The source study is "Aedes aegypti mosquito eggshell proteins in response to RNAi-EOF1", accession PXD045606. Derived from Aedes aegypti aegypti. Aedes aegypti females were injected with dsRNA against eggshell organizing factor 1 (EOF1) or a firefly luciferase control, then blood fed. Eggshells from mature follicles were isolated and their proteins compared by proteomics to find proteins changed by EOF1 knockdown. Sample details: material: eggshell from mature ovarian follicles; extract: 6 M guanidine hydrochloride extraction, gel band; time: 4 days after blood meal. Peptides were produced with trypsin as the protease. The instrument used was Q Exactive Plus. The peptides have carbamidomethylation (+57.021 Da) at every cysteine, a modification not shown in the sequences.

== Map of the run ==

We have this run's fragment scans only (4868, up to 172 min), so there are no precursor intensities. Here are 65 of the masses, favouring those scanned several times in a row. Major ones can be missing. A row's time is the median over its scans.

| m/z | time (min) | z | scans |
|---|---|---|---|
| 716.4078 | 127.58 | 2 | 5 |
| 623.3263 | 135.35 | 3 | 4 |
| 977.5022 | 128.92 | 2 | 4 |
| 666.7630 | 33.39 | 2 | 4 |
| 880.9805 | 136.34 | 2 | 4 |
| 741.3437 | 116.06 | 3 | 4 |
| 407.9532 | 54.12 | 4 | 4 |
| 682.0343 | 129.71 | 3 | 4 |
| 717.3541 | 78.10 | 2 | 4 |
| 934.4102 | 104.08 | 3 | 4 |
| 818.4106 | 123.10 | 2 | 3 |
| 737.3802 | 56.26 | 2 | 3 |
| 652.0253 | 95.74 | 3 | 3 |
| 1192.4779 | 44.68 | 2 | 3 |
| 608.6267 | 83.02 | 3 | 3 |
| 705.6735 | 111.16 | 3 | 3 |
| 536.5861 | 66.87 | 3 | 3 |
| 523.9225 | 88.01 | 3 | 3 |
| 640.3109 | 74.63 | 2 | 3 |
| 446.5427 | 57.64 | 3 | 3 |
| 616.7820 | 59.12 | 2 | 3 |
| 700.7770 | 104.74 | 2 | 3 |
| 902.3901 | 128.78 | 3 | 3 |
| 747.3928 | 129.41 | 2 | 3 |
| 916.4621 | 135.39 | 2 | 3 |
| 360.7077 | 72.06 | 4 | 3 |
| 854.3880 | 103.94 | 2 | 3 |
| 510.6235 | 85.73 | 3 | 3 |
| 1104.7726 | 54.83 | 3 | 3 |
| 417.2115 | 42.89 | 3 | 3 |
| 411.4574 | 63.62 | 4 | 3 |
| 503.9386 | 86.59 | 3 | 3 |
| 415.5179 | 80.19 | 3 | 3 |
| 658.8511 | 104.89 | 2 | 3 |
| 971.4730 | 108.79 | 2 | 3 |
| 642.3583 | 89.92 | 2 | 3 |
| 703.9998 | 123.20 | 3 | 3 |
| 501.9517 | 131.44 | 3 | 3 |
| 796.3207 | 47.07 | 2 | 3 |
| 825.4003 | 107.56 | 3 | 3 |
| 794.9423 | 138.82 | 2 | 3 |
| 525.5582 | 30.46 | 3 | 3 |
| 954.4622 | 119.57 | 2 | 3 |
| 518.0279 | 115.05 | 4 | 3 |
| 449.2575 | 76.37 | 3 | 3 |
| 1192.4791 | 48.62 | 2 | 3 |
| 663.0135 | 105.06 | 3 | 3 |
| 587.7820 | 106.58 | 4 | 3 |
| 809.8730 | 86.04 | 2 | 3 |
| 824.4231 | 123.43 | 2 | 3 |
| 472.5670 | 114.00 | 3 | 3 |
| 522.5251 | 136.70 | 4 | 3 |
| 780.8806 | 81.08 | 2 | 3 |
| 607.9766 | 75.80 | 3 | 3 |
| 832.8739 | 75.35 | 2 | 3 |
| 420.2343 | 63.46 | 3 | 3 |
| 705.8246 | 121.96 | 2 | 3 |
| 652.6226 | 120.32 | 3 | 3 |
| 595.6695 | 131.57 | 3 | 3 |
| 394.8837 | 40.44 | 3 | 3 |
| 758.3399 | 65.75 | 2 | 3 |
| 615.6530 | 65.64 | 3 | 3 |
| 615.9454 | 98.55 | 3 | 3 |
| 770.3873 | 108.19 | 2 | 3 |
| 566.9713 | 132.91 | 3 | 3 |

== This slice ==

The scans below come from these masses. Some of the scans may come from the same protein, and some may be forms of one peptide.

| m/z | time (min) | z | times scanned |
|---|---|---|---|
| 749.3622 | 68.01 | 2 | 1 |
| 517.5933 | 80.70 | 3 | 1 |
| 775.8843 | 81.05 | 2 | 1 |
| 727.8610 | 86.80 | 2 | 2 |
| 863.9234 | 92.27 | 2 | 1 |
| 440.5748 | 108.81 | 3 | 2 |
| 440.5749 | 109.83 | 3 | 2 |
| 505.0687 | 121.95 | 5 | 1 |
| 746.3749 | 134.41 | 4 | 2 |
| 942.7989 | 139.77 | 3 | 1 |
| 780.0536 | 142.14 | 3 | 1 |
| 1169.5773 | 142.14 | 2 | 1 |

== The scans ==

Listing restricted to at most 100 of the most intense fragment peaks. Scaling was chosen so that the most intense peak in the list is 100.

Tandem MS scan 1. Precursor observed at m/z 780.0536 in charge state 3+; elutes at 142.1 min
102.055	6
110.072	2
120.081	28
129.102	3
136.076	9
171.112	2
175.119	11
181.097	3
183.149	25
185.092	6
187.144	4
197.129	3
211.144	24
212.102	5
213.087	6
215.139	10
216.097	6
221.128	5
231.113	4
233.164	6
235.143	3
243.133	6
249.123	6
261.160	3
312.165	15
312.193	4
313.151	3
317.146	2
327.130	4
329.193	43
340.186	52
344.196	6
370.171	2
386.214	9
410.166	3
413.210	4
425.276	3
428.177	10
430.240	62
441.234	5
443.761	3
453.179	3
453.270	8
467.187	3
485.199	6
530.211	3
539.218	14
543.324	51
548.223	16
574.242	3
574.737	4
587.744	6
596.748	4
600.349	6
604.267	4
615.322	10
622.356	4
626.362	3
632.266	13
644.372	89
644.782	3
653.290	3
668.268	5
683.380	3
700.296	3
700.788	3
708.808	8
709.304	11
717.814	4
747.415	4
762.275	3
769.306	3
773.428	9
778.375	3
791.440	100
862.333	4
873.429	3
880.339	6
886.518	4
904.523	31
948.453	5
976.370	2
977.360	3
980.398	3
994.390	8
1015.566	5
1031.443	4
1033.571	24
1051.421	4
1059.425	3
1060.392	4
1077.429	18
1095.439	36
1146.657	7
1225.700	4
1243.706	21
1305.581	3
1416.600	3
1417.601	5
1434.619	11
Assignments: 102.06 [imm. E], 120.08 [imm. F], 175.12 [y1], 183.15 [int PL-CO], 185.09 [a2], 187.14 [int TI-CO], 197.13 [int TI-H2O], 211.14 [int PL], 212.10 [int PN], 213.09 [b2], 215.14 [int TI], 216.10 [int NT], 221.13 [int FT-CO], 231.11 [int FT-H2O], 233.16 [int IF-CO], 243.13 [int LE], 249.12 [int FT], 261.16 [int IF], 312.17 [y3-NH3], 312.19 [int TPL], 313.15 [int PNT], 317.15 [int TNT], 327.13 [b3], 329.19 [y3], 340.19 [int PLE], 370.17 [int PNTG], 410.17 [b4-H2O], 413.21 [y4-NH3], 428.18 [b4], 430.24 [y4], 441.23 [int TPLE], 443.76 [y8-H2O^2], 453.18 [int TGFM[Oxidation]], 453.27 [int PLEI], 467.19 [b5-H2O], 485.20 [b5], 543.32 [y5], 604.27 [a6], 622.36 [y11^2], 626.36 [y6-H2O], 632.27 [b6], 644.37 [y6], 762.28 [b7-NH3], 773.43 [y7-H2O], 791.44 [y7], 862.33 [b8-H2O], 886.52 [y8-H2O], 904.52 [y8], 977.36 [b9-NH3], 994.39 [b9], 1031.44 [b10-CH4SO], 1033.57 [y9], 1077.43 [b10-H2O], 1095.44 [b10], 1146.66 [y10], 1225.70 [y11-H2O], 1243.71 [y11], 1305.58 [b12], 1416.60 [b13-H2O], 1417.60 [b13-NH3], 1434.62 [b13]
Candidate: DPNTGFM[Oxidation]TNTPLEIFTITPGR - 99%

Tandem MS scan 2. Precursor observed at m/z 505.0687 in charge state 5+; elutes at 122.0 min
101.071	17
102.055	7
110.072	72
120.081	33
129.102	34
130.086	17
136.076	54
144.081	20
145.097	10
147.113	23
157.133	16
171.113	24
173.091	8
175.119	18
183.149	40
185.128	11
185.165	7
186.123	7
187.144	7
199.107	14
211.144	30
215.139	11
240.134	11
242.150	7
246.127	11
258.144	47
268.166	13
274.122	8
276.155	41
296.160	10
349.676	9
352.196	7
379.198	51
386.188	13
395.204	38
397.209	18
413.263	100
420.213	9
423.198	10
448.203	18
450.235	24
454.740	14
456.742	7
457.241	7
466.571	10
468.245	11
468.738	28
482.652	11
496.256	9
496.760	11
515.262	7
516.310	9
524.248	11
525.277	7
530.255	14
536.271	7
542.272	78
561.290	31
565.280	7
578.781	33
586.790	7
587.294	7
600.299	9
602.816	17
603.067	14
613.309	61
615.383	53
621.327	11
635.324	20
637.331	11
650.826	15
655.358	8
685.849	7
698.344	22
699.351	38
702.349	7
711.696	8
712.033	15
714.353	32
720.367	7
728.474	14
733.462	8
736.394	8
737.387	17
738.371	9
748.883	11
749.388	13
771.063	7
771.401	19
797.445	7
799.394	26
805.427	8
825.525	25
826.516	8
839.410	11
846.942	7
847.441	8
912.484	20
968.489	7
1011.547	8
Assignments: 101.07 [imm. Q], 102.06 [imm. E], 110.07 [imm. H], 120.08 [imm. F], 129.10 [y1-H2O], 130.09 [y1-NH3], 136.08 [imm. Y], 147.11 [y1], 183.15 [a2], 211.14 [b2], 258.14 [y2-H2O], 276.16 [y2], 349.68 [y6^2], 352.20 [int LTH], 423.20 [int HLGD], 448.20 [y4], 525.28 [b9^2], 561.29 [y5], 635.32 [b11^2], 655.36 [y12^2], 698.34 [y6], 737.39 [y19^3], 749.39 [b20^3], 771.06 [y20^3], 771.40 [y20^3 13C], 799.39 [y7], 805.43 [b14^2], 912.48 [b8], 1011.55 [y9]
Candidate: LPTAFRPEHYGLQVLTHLGDEK - 98%

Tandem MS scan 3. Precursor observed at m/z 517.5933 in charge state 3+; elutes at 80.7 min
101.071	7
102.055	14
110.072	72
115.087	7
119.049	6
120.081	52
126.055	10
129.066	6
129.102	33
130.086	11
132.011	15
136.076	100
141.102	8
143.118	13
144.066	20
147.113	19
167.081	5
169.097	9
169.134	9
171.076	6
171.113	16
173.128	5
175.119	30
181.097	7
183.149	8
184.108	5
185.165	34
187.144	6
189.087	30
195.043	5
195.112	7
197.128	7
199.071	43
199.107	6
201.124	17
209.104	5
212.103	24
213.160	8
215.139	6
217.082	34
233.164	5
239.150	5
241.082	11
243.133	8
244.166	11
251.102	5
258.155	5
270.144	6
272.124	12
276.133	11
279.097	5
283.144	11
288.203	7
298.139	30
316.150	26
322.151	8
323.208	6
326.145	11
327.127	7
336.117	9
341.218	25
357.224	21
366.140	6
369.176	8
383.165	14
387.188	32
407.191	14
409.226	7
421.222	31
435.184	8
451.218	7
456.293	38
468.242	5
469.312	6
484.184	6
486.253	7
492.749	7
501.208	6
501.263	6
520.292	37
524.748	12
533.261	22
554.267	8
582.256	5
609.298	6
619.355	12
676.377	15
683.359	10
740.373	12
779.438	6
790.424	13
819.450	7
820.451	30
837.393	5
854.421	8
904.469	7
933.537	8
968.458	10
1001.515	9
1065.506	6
Assignments: 136.08 [imm. Y], 175.12 [y1], 189.09 [a2], 199.07 [b2-H2O], 217.08 [b2], 258.16 [y2-CH4SO], 298.14 [b3-H2O], 316.15 [b3], 322.15 [y2], 326.15 [int PNN], 357.22 [y3-CH4SO], 369.18 [b4-H2O], 383.17 [int PNNG], 387.19 [b4], 421.22 [y3], 456.29 [y4-CH4SO], 468.24 [b5-H2O], 486.25 [b5], 501.26 [y9-CH4SO^2], 520.29 [y4], 524.75 [y9-NH3^2], 533.26 [y9^2], 619.36 [y5-CH4SO], 676.38 [y6-CH4SO], 683.36 [y5], 740.37 [y6], 790.42 [y7-CH4SO], 837.39 [y7-NH3], 854.42 [y7], 968.46 [y8], 1001.52 [y9-CH4SO], 1065.51 [y9]
Candidate: DTVAVPNNGYVVM[Oxidation]R - 99%

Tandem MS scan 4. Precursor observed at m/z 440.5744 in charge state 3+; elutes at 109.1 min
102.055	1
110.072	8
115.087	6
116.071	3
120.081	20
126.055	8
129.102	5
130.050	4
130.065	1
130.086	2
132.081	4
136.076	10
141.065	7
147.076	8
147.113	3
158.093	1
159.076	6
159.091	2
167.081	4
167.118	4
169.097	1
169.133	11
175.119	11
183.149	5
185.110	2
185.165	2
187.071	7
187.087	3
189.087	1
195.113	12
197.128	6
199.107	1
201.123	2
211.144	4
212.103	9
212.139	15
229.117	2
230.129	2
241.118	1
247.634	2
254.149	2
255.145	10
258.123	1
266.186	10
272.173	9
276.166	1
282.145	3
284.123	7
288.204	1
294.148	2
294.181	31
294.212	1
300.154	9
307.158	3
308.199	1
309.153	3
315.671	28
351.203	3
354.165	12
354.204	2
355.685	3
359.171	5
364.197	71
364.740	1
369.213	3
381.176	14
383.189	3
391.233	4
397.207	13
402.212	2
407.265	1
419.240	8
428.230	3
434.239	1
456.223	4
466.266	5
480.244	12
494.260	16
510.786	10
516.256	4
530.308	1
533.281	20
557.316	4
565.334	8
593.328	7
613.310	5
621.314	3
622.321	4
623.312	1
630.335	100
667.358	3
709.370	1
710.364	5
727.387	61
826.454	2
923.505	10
Assignments: 120.08 [imm. F], 158.09 [y1-NH3], 159.08 [a2], 167.12 [int PP-CO], 169.13 [int PV-CO], 175.12 [y1], 183.15 [int LP-CO], 187.07 [b2], 195.11 [int PP], 197.13 [int PV], 201.12 [int DL-CO], 211.14 [int LP], 212.10 [int PN], 229.12 [int DL], 255.15 [y2-NH3], 272.17 [y2], 282.15 [b3-H2O], 294.18 [int PPV], 300.15 [b3], 307.16 [y5-NH3^2], 308.20 [int LPP], 309.15 [int PPN], 315.67 [y5^2], 355.69 [y6-NH3^2], 359.17 [int PNF], 364.20 [y6^2], 369.21 [a4], 391.23 [int PPVP], 397.21 [b4], 402.21 [y3-NH3], 407.27 [int LPPV], 419.24 [y3], 456.22 [int PPNF], 466.27 [a5], 494.26 [b5], 510.79 [y9^2], 516.26 [y4-NH3], 533.28 [y4], 565.33 [a6], 593.33 [b6], 613.31 [y5-NH3], 630.34 [y5], 710.36 [y6-NH3], 727.39 [y6], 826.45 [y7], 923.51 [y8]
Candidate: ADLPPVPPNFPR - 99%

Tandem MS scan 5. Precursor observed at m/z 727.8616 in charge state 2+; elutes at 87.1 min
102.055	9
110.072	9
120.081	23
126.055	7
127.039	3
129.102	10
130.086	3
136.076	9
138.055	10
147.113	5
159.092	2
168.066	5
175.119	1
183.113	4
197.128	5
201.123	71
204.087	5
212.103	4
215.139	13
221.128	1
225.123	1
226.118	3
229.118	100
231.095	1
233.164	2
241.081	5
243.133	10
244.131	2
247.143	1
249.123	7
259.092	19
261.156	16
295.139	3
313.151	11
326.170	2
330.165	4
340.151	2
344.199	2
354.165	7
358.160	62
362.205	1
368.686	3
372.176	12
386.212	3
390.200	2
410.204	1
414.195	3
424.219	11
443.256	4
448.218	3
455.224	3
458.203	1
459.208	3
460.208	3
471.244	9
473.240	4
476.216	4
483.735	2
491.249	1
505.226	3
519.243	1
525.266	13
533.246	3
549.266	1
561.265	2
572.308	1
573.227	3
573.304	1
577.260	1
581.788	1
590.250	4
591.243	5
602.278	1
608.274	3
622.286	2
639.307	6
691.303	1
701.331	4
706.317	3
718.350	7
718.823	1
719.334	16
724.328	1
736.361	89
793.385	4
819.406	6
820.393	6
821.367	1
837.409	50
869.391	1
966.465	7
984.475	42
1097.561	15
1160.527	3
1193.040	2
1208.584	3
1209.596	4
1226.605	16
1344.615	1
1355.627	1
Assignments: 102.06 [imm. E], 120.08 [imm. F], 129.10 [y1-H2O], 130.09 [y1-NH3], 136.08 [imm. Y], 147.11 [y1], 201.12 [a2], 212.10 [int PN], 215.14 [int EL-CO], 221.13 [int FT-CO], 225.12 [int EL-H2O], 229.12 [b2], 231.10 [int EE-CO], 241.08 [int EE-H2O], 243.13 [int EL], 244.13 [y2-NH3], 249.12 [int FT], 259.09 [int EE], 261.16 [y2], 295.14 [int TPN-H2O], 313.15 [int TPN], 330.17 [a3], 340.15 [b3-H2O], 344.20 [int LFT-H2O], 354.17 [int EEL-H2O], 358.16 [b3], 362.21 [int LFT], 368.69 [y6^2], 372.18 [int EEL], 390.20 [int ELF], 410.20 [y7-H2O^2], 414.20 [int TPNT], 424.22 [y3], 471.24 [b4], 476.22 [int PNTY], 483.74 [y8-H2O^2], 491.25 [int ELFT], 519.24 [int EELF], 525.27 [y4], 622.29 [y5-NH3], 639.31 [y5], 718.35 [y6-H2O], 736.36 [y6], 819.41 [y7-H2O], 837.41 [y7], 966.47 [y8-H2O], 984.48 [y8], 1097.56 [y9], 1208.58 [y10-H2O], 1209.60 [y10-H2O 13C], 1226.61 [y10]
Candidate: VEELFTPNTYNK - 99%

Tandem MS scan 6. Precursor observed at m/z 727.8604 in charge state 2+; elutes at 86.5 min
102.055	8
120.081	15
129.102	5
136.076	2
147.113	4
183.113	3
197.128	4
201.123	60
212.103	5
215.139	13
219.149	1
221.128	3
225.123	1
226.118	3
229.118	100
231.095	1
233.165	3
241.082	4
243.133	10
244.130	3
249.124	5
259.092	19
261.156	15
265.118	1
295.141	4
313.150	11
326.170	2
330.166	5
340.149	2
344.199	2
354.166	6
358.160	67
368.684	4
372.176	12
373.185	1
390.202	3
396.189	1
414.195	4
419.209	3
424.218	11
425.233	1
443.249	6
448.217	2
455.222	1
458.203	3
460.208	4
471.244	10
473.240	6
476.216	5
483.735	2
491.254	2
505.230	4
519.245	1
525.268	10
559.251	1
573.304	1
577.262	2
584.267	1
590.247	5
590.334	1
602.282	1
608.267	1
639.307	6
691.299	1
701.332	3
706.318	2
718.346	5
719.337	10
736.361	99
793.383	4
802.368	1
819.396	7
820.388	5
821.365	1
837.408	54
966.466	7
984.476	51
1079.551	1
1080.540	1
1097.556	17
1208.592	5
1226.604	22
The same precursor as scan 5. Shared peaks include that scan's y4, y5, y6, y6^2, y7, y8, y9 and y10.
Assignments: 102.06 [imm. E], 120.08 [imm. F], 129.10 [y1-H2O], 136.08 [imm. Y], 147.11 [y1], 201.12 [a2], 212.10 [int PN], 215.14 [int EL-CO], 221.13 [int FT-CO], 225.12 [int EL-H2O], 229.12 [b2], 231.10 [int EE-CO], 241.08 [int EE-H2O], 243.13 [int EL], 244.13 [y2-NH3], 249.12 [int FT], 259.09 [int EE], 261.16 [y2], 265.12 [int TY], 295.14 [int TPN-H2O], 313.15 [int TPN], 330.17 [a3], 340.15 [b3-H2O], 354.17 [int EEL-H2O], 358.16 [b3], 368.68 [y6^2], 372.18 [int EEL], 390.20 [int ELF], 414.20 [int TPNT], 419.21 [y7^2], 424.22 [y3], 443.25 [a4], 471.24 [b4], 476.22 [int PNTY], 483.74 [y8-H2O^2], 519.25 [int EELF], 525.27 [y4], 639.31 [y5], 718.35 [y6-H2O], 736.36 [y6], 819.40 [y7-H2O], 820.39 [y7-NH3], 837.41 [y7], 966.47 [y8-H2O], 984.48 [y8], 1079.55 [y9-H2O], 1080.54 [y9-NH3], 1097.56 [y9], 1208.59 [y10-H2O], 1226.60 [y10]
Candidate: VEELFTPNTYNK - 99%

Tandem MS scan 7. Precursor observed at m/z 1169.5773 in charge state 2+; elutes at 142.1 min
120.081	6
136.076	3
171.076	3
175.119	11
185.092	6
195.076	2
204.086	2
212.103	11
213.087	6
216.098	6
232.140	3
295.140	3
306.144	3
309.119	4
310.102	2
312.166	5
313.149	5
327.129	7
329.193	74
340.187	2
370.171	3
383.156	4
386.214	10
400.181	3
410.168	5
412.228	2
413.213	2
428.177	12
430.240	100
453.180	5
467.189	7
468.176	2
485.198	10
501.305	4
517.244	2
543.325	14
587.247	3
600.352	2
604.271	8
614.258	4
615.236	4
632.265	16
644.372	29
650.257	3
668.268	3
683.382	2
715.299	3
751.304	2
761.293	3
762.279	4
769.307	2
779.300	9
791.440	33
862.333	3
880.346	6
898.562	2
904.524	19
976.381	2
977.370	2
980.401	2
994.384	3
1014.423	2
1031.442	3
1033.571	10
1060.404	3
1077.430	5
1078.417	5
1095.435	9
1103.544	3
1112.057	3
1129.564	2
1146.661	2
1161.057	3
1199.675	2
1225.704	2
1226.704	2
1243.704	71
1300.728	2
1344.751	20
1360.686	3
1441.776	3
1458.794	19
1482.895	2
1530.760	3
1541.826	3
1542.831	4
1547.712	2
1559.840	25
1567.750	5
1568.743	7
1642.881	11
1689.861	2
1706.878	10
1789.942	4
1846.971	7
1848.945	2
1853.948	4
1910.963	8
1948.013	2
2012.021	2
The same neutral mass as scan 1, in a different charge state and at about the same time. The peaks in common include scan 1's y3, y4, y5, y6, y7, y8, y9 and y11.
Assignments: 120.08 [imm. F], 175.12 [y1], 185.09 [a2], 195.08 [b2-H2O], 212.10 [int PN], 213.09 [b2], 216.10 [int NT], 232.14 [y2], 295.14 [int PNT-H2O], 306.14 [int TGF], 309.12 [b3-H2O], 310.10 [b3-NH3], 312.17 [y3-NH3], 313.15 [int PNT], 327.13 [b3], 329.19 [y3], 340.19 [int PLE], 370.17 [int PNTG], 400.18 [a4], 410.17 [b4-H2O], 412.23 [y4-H2O], 413.21 [y4-NH3], 428.18 [b4], 430.24 [y4], 453.18 [int TGFM[Oxidation]], 467.19 [b5-H2O], 468.18 [b5-NH3], 485.20 [b5], 543.33 [y5], 604.27 [a6], 614.26 [b6-H2O], 615.24 [b6-NH3], 632.27 [b6], 644.37 [y6], 715.30 [b7-CH4SO], 751.30 [a7], 761.29 [b7-H2O], 762.28 [b7-NH3], 779.30 [b7], 791.44 [y7], 862.33 [b8-H2O], 880.35 [b8], 904.52 [y8], 976.38 [b9-H2O], 977.37 [b9-NH3], 994.38 [b9], 1031.44 [b10-CH4SO], 1033.57 [y9], 1077.43 [b10-H2O], 1078.42 [b10-NH3], 1095.44 [b10], 1103.54 [y20-NH3^2], 1112.06 [y20^2], 1161.06 [precursor-NH3^2], 1243.70 [y11], 1344.75 [y12], 1441.78 [y13-NH3], 1458.79 [y13], 1541.83 [y14-H2O], 1542.83 [y14-H2O 13C], 1547.71 [b14], 1559.84 [y14], 1642.88 [y15-CH4SO], 1689.86 [y15-NH3], 1706.88 [y15], 1789.94 [y16-CH4SO], 1846.97 [y17-CH4SO], 1853.95 [y16], 1910.96 [y17], 1948.01 [y18-CH4SO], 2012.02 [y18]
Candidate: DPNTGFM[Oxidation]TNTPLEIFTITPGR - 99%

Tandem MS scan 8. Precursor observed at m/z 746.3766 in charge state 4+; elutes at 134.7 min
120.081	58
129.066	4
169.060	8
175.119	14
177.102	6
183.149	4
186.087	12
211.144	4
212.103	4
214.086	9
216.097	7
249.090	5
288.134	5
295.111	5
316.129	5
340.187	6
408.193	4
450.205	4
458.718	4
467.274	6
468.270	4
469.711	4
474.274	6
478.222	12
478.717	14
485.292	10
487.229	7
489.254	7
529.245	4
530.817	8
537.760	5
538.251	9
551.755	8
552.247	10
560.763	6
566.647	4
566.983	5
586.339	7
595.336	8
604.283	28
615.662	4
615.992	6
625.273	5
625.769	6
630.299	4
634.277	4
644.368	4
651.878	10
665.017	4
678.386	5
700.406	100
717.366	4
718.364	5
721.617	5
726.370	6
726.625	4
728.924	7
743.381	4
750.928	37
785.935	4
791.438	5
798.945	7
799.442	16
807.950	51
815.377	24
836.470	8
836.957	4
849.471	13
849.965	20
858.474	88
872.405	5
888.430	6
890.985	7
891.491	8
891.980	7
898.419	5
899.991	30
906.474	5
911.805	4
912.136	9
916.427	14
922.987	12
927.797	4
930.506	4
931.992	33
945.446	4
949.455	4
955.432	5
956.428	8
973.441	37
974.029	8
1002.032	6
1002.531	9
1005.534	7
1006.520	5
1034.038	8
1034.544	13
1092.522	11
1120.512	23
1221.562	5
Assignments: 120.08 [imm. F], 169.06 [b2-NH3], 175.12 [y1], 183.15 [int PL-CO], 186.09 [b2], 211.14 [int PL], 212.10 [int PN], 216.10 [int NT], 249.09 [int M[Oxidation]T], 295.11 [int FM[Oxidation]], 316.13 [b3-NH3], 340.19 [int PLE], 408.19 [b7^2], 450.21 [b8-NH3^2], 458.72 [b8^2], 467.27 [y12^3], 468.27 [y4-NH3], 474.27 [y8^2], 478.22 [b9-H2O^2], 478.72 [b9-NH3^2], 485.29 [y4], 487.23 [b9^2], 489.25 [b4], 530.82 [y9^2], 551.76 [b10-H2O^2], 552.25 [b10-NH3^2], 560.76 [b10^2], 586.34 [y5], 595.34 [y10^2], 604.28 [b5], 625.27 [b11-H2O^2], 625.77 [b11-NH3^2], 634.28 [b11^2], 651.88 [y11^2], 700.41 [y12^2], 750.93 [y13^2], 798.95 [y14-H2O^2], 799.44 [y14-NH3^2], 807.95 [y14^2], 815.38 [b7], 849.47 [y15-H2O^2], 849.97 [y15-NH3^2], 858.47 [y15^2], 888.43 [a8], 898.42 [b8-H2O], 899.99 [y16-CH4SO^2], 916.43 [b8], 922.99 [y16-H2O^2], 930.51 [y8-NH3], 931.99 [y16^2], 945.45 [a9], 955.43 [b9-H2O], 956.43 [b9-NH3], 973.44 [b9], 1002.03 [y18-CH4SO^2], 1002.53 [y18-CH4SO^2 13C], 1005.53 [y17^2], 1034.04 [y18^2], 1034.54 [y18^2 13C], 1092.52 [a10], 1120.51 [b10]
Candidate: GQFRDPNTGFM[Oxidation]TNTPLEIFTITPGRR - 99%

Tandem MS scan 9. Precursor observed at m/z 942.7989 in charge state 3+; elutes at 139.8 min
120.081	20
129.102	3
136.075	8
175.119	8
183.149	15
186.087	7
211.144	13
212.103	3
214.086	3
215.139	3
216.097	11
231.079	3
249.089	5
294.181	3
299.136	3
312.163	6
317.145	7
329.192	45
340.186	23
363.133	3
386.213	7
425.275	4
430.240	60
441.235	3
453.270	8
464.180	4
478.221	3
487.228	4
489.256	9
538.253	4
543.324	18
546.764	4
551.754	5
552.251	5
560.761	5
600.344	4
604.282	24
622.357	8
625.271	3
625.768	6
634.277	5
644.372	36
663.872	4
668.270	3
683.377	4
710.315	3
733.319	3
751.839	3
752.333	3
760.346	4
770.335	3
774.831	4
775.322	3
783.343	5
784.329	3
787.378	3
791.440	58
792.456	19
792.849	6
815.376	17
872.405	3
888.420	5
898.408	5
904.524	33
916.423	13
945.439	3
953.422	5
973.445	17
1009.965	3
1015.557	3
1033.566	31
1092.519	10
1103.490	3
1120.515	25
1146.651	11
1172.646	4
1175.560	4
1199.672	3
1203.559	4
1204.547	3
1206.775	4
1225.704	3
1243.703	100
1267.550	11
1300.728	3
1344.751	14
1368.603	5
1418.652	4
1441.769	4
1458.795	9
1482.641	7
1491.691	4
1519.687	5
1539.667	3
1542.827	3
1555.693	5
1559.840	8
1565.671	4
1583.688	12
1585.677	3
Relative to scan 8, the neutral mass is about 156.10 Da lighter. Shared peaks include that scan's b7, b8, b9, b9^2, b10, b10^2, b11^2 and y1. Moved by the same mass, divided by the ion's charge: scan 8's y4 to 329.19 (y3 here), y5 to 430.24 (y4 here), y12^2 to 622.36 (y11^2 here).
Assignments: 120.08 [imm. F], 175.12 [y1], 183.15 [int PL-CO], 186.09 [b2], 211.14 [int PL], 212.10 [int PN], 215.14 [int TI], 216.10 [int NT], 231.08 [int M[Oxidation]T-H2O], 249.09 [int M[Oxidation]T], 299.14 [int TNT-H2O], 312.16 [y3-NH3], 317.15 [int TNT], 329.19 [y3], 340.19 [int PLE], 363.13 [int M[Oxidation]TN], 430.24 [y4], 441.24 [int TPLE], 453.27 [int PLEI], 464.18 [int M[Oxidation]TNT], 478.22 [b9-H2O^2], 487.23 [b9^2], 489.26 [b4], 543.32 [y5], 551.75 [b10-H2O^2], 552.25 [b10-NH3^2], 560.76 [b10^2], 604.28 [b5], 622.36 [y11^2], 625.27 [b11-H2O^2], 625.77 [b11-NH3^2], 634.28 [b11^2], 644.37 [y6], 663.87 [y12-H2O^2], 783.34 [b14-H2O^2], 787.38 [a7], 791.44 [y7], 815.38 [b7], 898.41 [b8-H2O], 904.52 [y8], 916.42 [b8], 953.42 [b17-NH3^2], 973.45 [b9], 1009.97 [b18-NH3^2], 1015.56 [y9-H2O], 1033.57 [y9], 1092.52 [a10], 1103.49 [b10-NH3], 1120.52 [b10], 1146.65 [y10], 1203.56 [b11-CH4SO], 1243.70 [y11], 1267.55 [b11], 1344.75 [y12], 1368.60 [b12], 1418.65 [b13-CH4SO], 1441.77 [y13-NH3], 1458.80 [y13], 1482.64 [b13], 1519.69 [b14-CH4SO], 1542.83 [y14-NH3], 1555.69 [a14], 1559.84 [y14], 1565.67 [b14-H2O], 1583.69 [b14]
Candidate: GQFRDPNTGFM[Oxidation]TNTPLEIFTITPGR - 99%

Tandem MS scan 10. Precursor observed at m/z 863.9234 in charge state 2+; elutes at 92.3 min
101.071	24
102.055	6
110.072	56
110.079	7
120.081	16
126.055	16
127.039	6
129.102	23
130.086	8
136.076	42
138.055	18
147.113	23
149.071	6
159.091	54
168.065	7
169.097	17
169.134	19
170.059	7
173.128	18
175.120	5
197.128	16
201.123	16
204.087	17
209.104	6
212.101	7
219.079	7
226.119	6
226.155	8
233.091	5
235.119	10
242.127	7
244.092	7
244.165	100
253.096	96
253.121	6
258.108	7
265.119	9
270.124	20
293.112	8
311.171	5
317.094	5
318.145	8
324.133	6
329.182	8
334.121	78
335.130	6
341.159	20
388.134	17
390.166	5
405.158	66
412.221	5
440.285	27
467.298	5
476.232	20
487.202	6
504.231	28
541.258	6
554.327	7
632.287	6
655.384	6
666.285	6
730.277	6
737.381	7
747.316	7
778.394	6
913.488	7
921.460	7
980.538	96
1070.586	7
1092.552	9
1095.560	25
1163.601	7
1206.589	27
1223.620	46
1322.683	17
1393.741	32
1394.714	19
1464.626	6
Assignments: 101.07 [imm. Q], 102.06 [imm. E], 129.10 [y1-H2O], 130.09 [y1-NH3], 147.11 [y1], 159.09 [imm. W], 169.13 [int PV-CO], 173.13 [int VT-CO], 197.13 [int PV], 201.12 [int VT], 212.10 [int NP], 219.08 [int M[Oxidation]A], 226.16 [y2-H2O], 244.09 [int QD], 244.17 [y2], 270.12 [b2-CH4SO], 311.17 [int NPV], 318.15 [int M[Oxidation]AV], 334.12 [b2], 341.16 [b3-CH4SO], 405.16 [b3], 412.22 [int VTNP], 440.29 [y4], 476.23 [a4], 504.23 [b4], 541.26 [int PEVTN], 554.33 [y5], 632.29 [b5], 655.38 [y6], 730.28 [b6-NH3], 747.32 [b6], 980.54 [y9], 1095.56 [y10], 1206.59 [y11-NH3], 1223.62 [y11], 1322.68 [y12], 1393.74 [y13]
Candidate: WM[Oxidation]AVQDPEVTNPVPK - 99%

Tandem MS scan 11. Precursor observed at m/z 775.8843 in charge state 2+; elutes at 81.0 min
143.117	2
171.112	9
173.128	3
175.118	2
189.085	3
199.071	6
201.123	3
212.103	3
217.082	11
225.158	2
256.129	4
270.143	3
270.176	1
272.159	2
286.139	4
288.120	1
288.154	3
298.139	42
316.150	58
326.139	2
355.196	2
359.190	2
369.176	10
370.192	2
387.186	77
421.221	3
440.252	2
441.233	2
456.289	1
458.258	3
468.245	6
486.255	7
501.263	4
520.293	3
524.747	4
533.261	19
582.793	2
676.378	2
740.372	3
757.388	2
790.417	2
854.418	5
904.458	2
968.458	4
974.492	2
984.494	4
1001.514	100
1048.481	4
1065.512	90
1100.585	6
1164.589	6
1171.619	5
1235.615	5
The same neutral mass as scan 3, in a different charge state and at about the same time. Shared peaks include that scan's y1, y3, y4, y6, y7, y8, y9 and y9^2.
Assignments: 143.12 [int VA-CO], 171.11 [int VA], 173.13 [int TV-CO], 175.12 [y1], 189.09 [a2], 199.07 [b2-H2O], 201.12 [int TV], 212.10 [int PN], 217.08 [b2], 272.16 [int TVA], 288.15 [a3], 298.14 [b3-H2O], 316.15 [b3], 359.19 [a4], 369.18 [b4-H2O], 387.19 [b4], 421.22 [y3], 456.29 [y4-CH4SO], 458.26 [a5], 468.25 [b5-H2O], 486.26 [b5], 501.26 [y9-CH4SO^2], 520.29 [y4], 524.75 [y9-NH3^2], 533.26 [y9^2], 582.79 [y10^2], 676.38 [y6-CH4SO], 740.37 [y6], 790.42 [y7-CH4SO], 854.42 [y7], 904.46 [y8-CH4SO], 968.46 [y8], 1001.51 [y9-CH4SO], 1048.48 [y9-NH3], 1065.51 [y9], 1100.59 [y10-CH4SO], 1164.59 [y10], 1171.62 [y11-CH4SO], 1235.62 [y11]
Candidate: DTVAVPNNGYVVM[Oxidation]R - 99%

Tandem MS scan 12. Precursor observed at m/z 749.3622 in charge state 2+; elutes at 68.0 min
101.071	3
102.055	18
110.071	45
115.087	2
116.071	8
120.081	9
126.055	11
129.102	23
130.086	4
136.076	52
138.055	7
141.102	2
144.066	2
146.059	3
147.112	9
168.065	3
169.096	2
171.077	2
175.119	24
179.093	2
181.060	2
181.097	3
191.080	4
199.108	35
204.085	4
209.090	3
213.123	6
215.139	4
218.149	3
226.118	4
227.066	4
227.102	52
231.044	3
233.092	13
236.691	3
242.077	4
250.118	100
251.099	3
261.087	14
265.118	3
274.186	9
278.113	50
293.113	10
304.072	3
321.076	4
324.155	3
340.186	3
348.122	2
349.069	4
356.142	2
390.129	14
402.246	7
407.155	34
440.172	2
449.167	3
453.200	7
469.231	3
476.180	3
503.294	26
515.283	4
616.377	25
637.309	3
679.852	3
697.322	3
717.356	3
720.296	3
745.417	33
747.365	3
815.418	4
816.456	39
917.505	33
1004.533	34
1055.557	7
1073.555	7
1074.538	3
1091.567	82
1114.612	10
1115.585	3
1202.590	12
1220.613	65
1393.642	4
Assignments: 101.07 [imm. Q], 102.06 [imm. E], 136.08 [imm. Y], 175.12 [y1], 215.14 [int IT], 250.12 [a2], 261.09 [b2-NH3], 265.12 [int YE-CO], 274.19 [y2], 278.11 [b2], 293.11 [int YE], 390.13 [b3-NH3], 402.25 [y3], 407.16 [b3], 476.18 [b4-H2O], 503.29 [y4], 616.38 [y5], 745.42 [y6], 816.46 [y7], 917.51 [y8], 1004.53 [y9], 1073.56 [y10-H2O], 1074.54 [y10-NH3], 1091.57 [y10], 1202.59 [y11-H2O], 1220.61 [y11]
Candidate: NYESSTAEITQVR - 99%

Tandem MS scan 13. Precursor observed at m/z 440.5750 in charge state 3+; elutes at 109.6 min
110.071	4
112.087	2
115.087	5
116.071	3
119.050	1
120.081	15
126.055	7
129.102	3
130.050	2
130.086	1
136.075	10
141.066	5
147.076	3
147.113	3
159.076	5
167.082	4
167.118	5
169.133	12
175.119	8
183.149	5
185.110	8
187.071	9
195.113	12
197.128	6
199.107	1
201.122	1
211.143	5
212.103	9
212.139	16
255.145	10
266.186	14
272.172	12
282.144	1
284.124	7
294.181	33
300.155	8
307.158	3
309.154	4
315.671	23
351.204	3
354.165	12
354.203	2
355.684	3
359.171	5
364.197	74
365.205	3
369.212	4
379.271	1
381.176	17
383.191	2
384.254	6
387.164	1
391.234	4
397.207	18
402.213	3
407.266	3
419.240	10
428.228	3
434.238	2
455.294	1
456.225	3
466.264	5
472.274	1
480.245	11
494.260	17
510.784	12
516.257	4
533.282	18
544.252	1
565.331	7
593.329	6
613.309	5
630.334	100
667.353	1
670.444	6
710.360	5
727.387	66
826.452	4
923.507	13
The same precursor as scan 4. The peaks in common include scan 4's y4, y5, y5^2, y6, y6^2, y7, y8 and y9^2.
Assignments: 112.09 [imm. R-NH3], 120.08 [imm. F], 159.08 [a2], 167.12 [int PP-CO], 169.13 [int PV-CO], 175.12 [y1], 183.15 [int LP-CO], 187.07 [b2], 195.11 [int PP], 197.13 [int PV], 211.14 [int LP], 212.10 [int PN], 255.15 [y2-NH3], 272.17 [y2], 282.14 [b3-H2O], 294.18 [int PPV], 300.16 [b3], 307.16 [y5-NH3^2], 309.15 [int PPN], 315.67 [y5^2], 355.68 [y6-NH3^2], 359.17 [int PNF], 364.20 [y6^2], 369.21 [a4], 391.23 [int PPVP], 397.21 [b4], 402.21 [y3-NH3], 407.27 [int LPPV], 419.24 [y3], 456.23 [int PPNF], 466.26 [a5], 494.26 [b5], 510.78 [y9^2], 516.26 [y4-NH3], 533.28 [y4], 565.33 [a6], 593.33 [b6], 613.31 [y5-NH3], 630.33 [y5], 710.36 [y6-NH3], 727.39 [y6], 826.45 [y7], 923.51 [y8]
Candidate: ADLPPVPPNFPR - 99%

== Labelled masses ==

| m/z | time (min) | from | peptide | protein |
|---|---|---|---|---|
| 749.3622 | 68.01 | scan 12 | NYESSTAEITQVR | Aminopeptidase (A0A1S4FVU4) |
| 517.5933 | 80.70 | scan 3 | DTVAVPNNGYVVM[Oxidation]R | Putative multicopper oxidase (A0A0P6IU09) |
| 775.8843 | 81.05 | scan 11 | DTVAVPNNGYVVM[Oxidation]R | Putative multicopper oxidase (A0A0P6IU09) |
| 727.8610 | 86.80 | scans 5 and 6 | VEELFTPNTYNK | Putative multicopper oxidase (A0A0P6IU09) |
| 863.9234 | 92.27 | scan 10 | WM[Oxidation]AVQDPEVTNPVPK | Aminopeptidase (A0A1S4FVU4) |
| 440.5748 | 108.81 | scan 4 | ADLPPVPPNFPR | Putative multicopper oxidase (A0A0P6IU09) |
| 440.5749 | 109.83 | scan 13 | ADLPPVPPNFPR | Putative multicopper oxidase (A0A0P6IU09) |
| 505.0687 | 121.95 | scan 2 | LPTAFRPEHYGLQVLTHLGDEK | Aminopeptidase (A0A1S4FVU4) |
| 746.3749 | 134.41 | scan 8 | GQFRDPNTGFM[Oxidation]TNTPLEIFTITPGRR | Putative multicopper oxidase (A0A0P6IU09) |
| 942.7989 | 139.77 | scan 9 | GQFRDPNTGFM[Oxidation]TNTPLEIFTITPGR | Putative multicopper oxidase (A0A0P6IU09) |
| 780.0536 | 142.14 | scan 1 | DPNTGFM[Oxidation]TNTPLEIFTITPGR | Putative multicopper oxidase (A0A0P6IU09) |
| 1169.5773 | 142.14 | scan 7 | DPNTGFM[Oxidation]TNTPLEIFTITPGR | Putative multicopper oxidase (A0A0P6IU09) |

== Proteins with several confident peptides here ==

- Scans 1, 3, 4, 5, 6, 7, 8, 9, 11 and 13: 6 peptides of Putative multicopper oxidase (A0A0P6IU09). These scans cover residues 370-395, 555-566, 697-710 and 743-754 of its 765 residues.
- Scans 2, 10 and 12: 3 peptides of Aminopeptidase (AaeL_AAEL012217, A0A1S4FVU4). These scans cover residues 32-53, 509-521 and 744-758 of its 947 residues.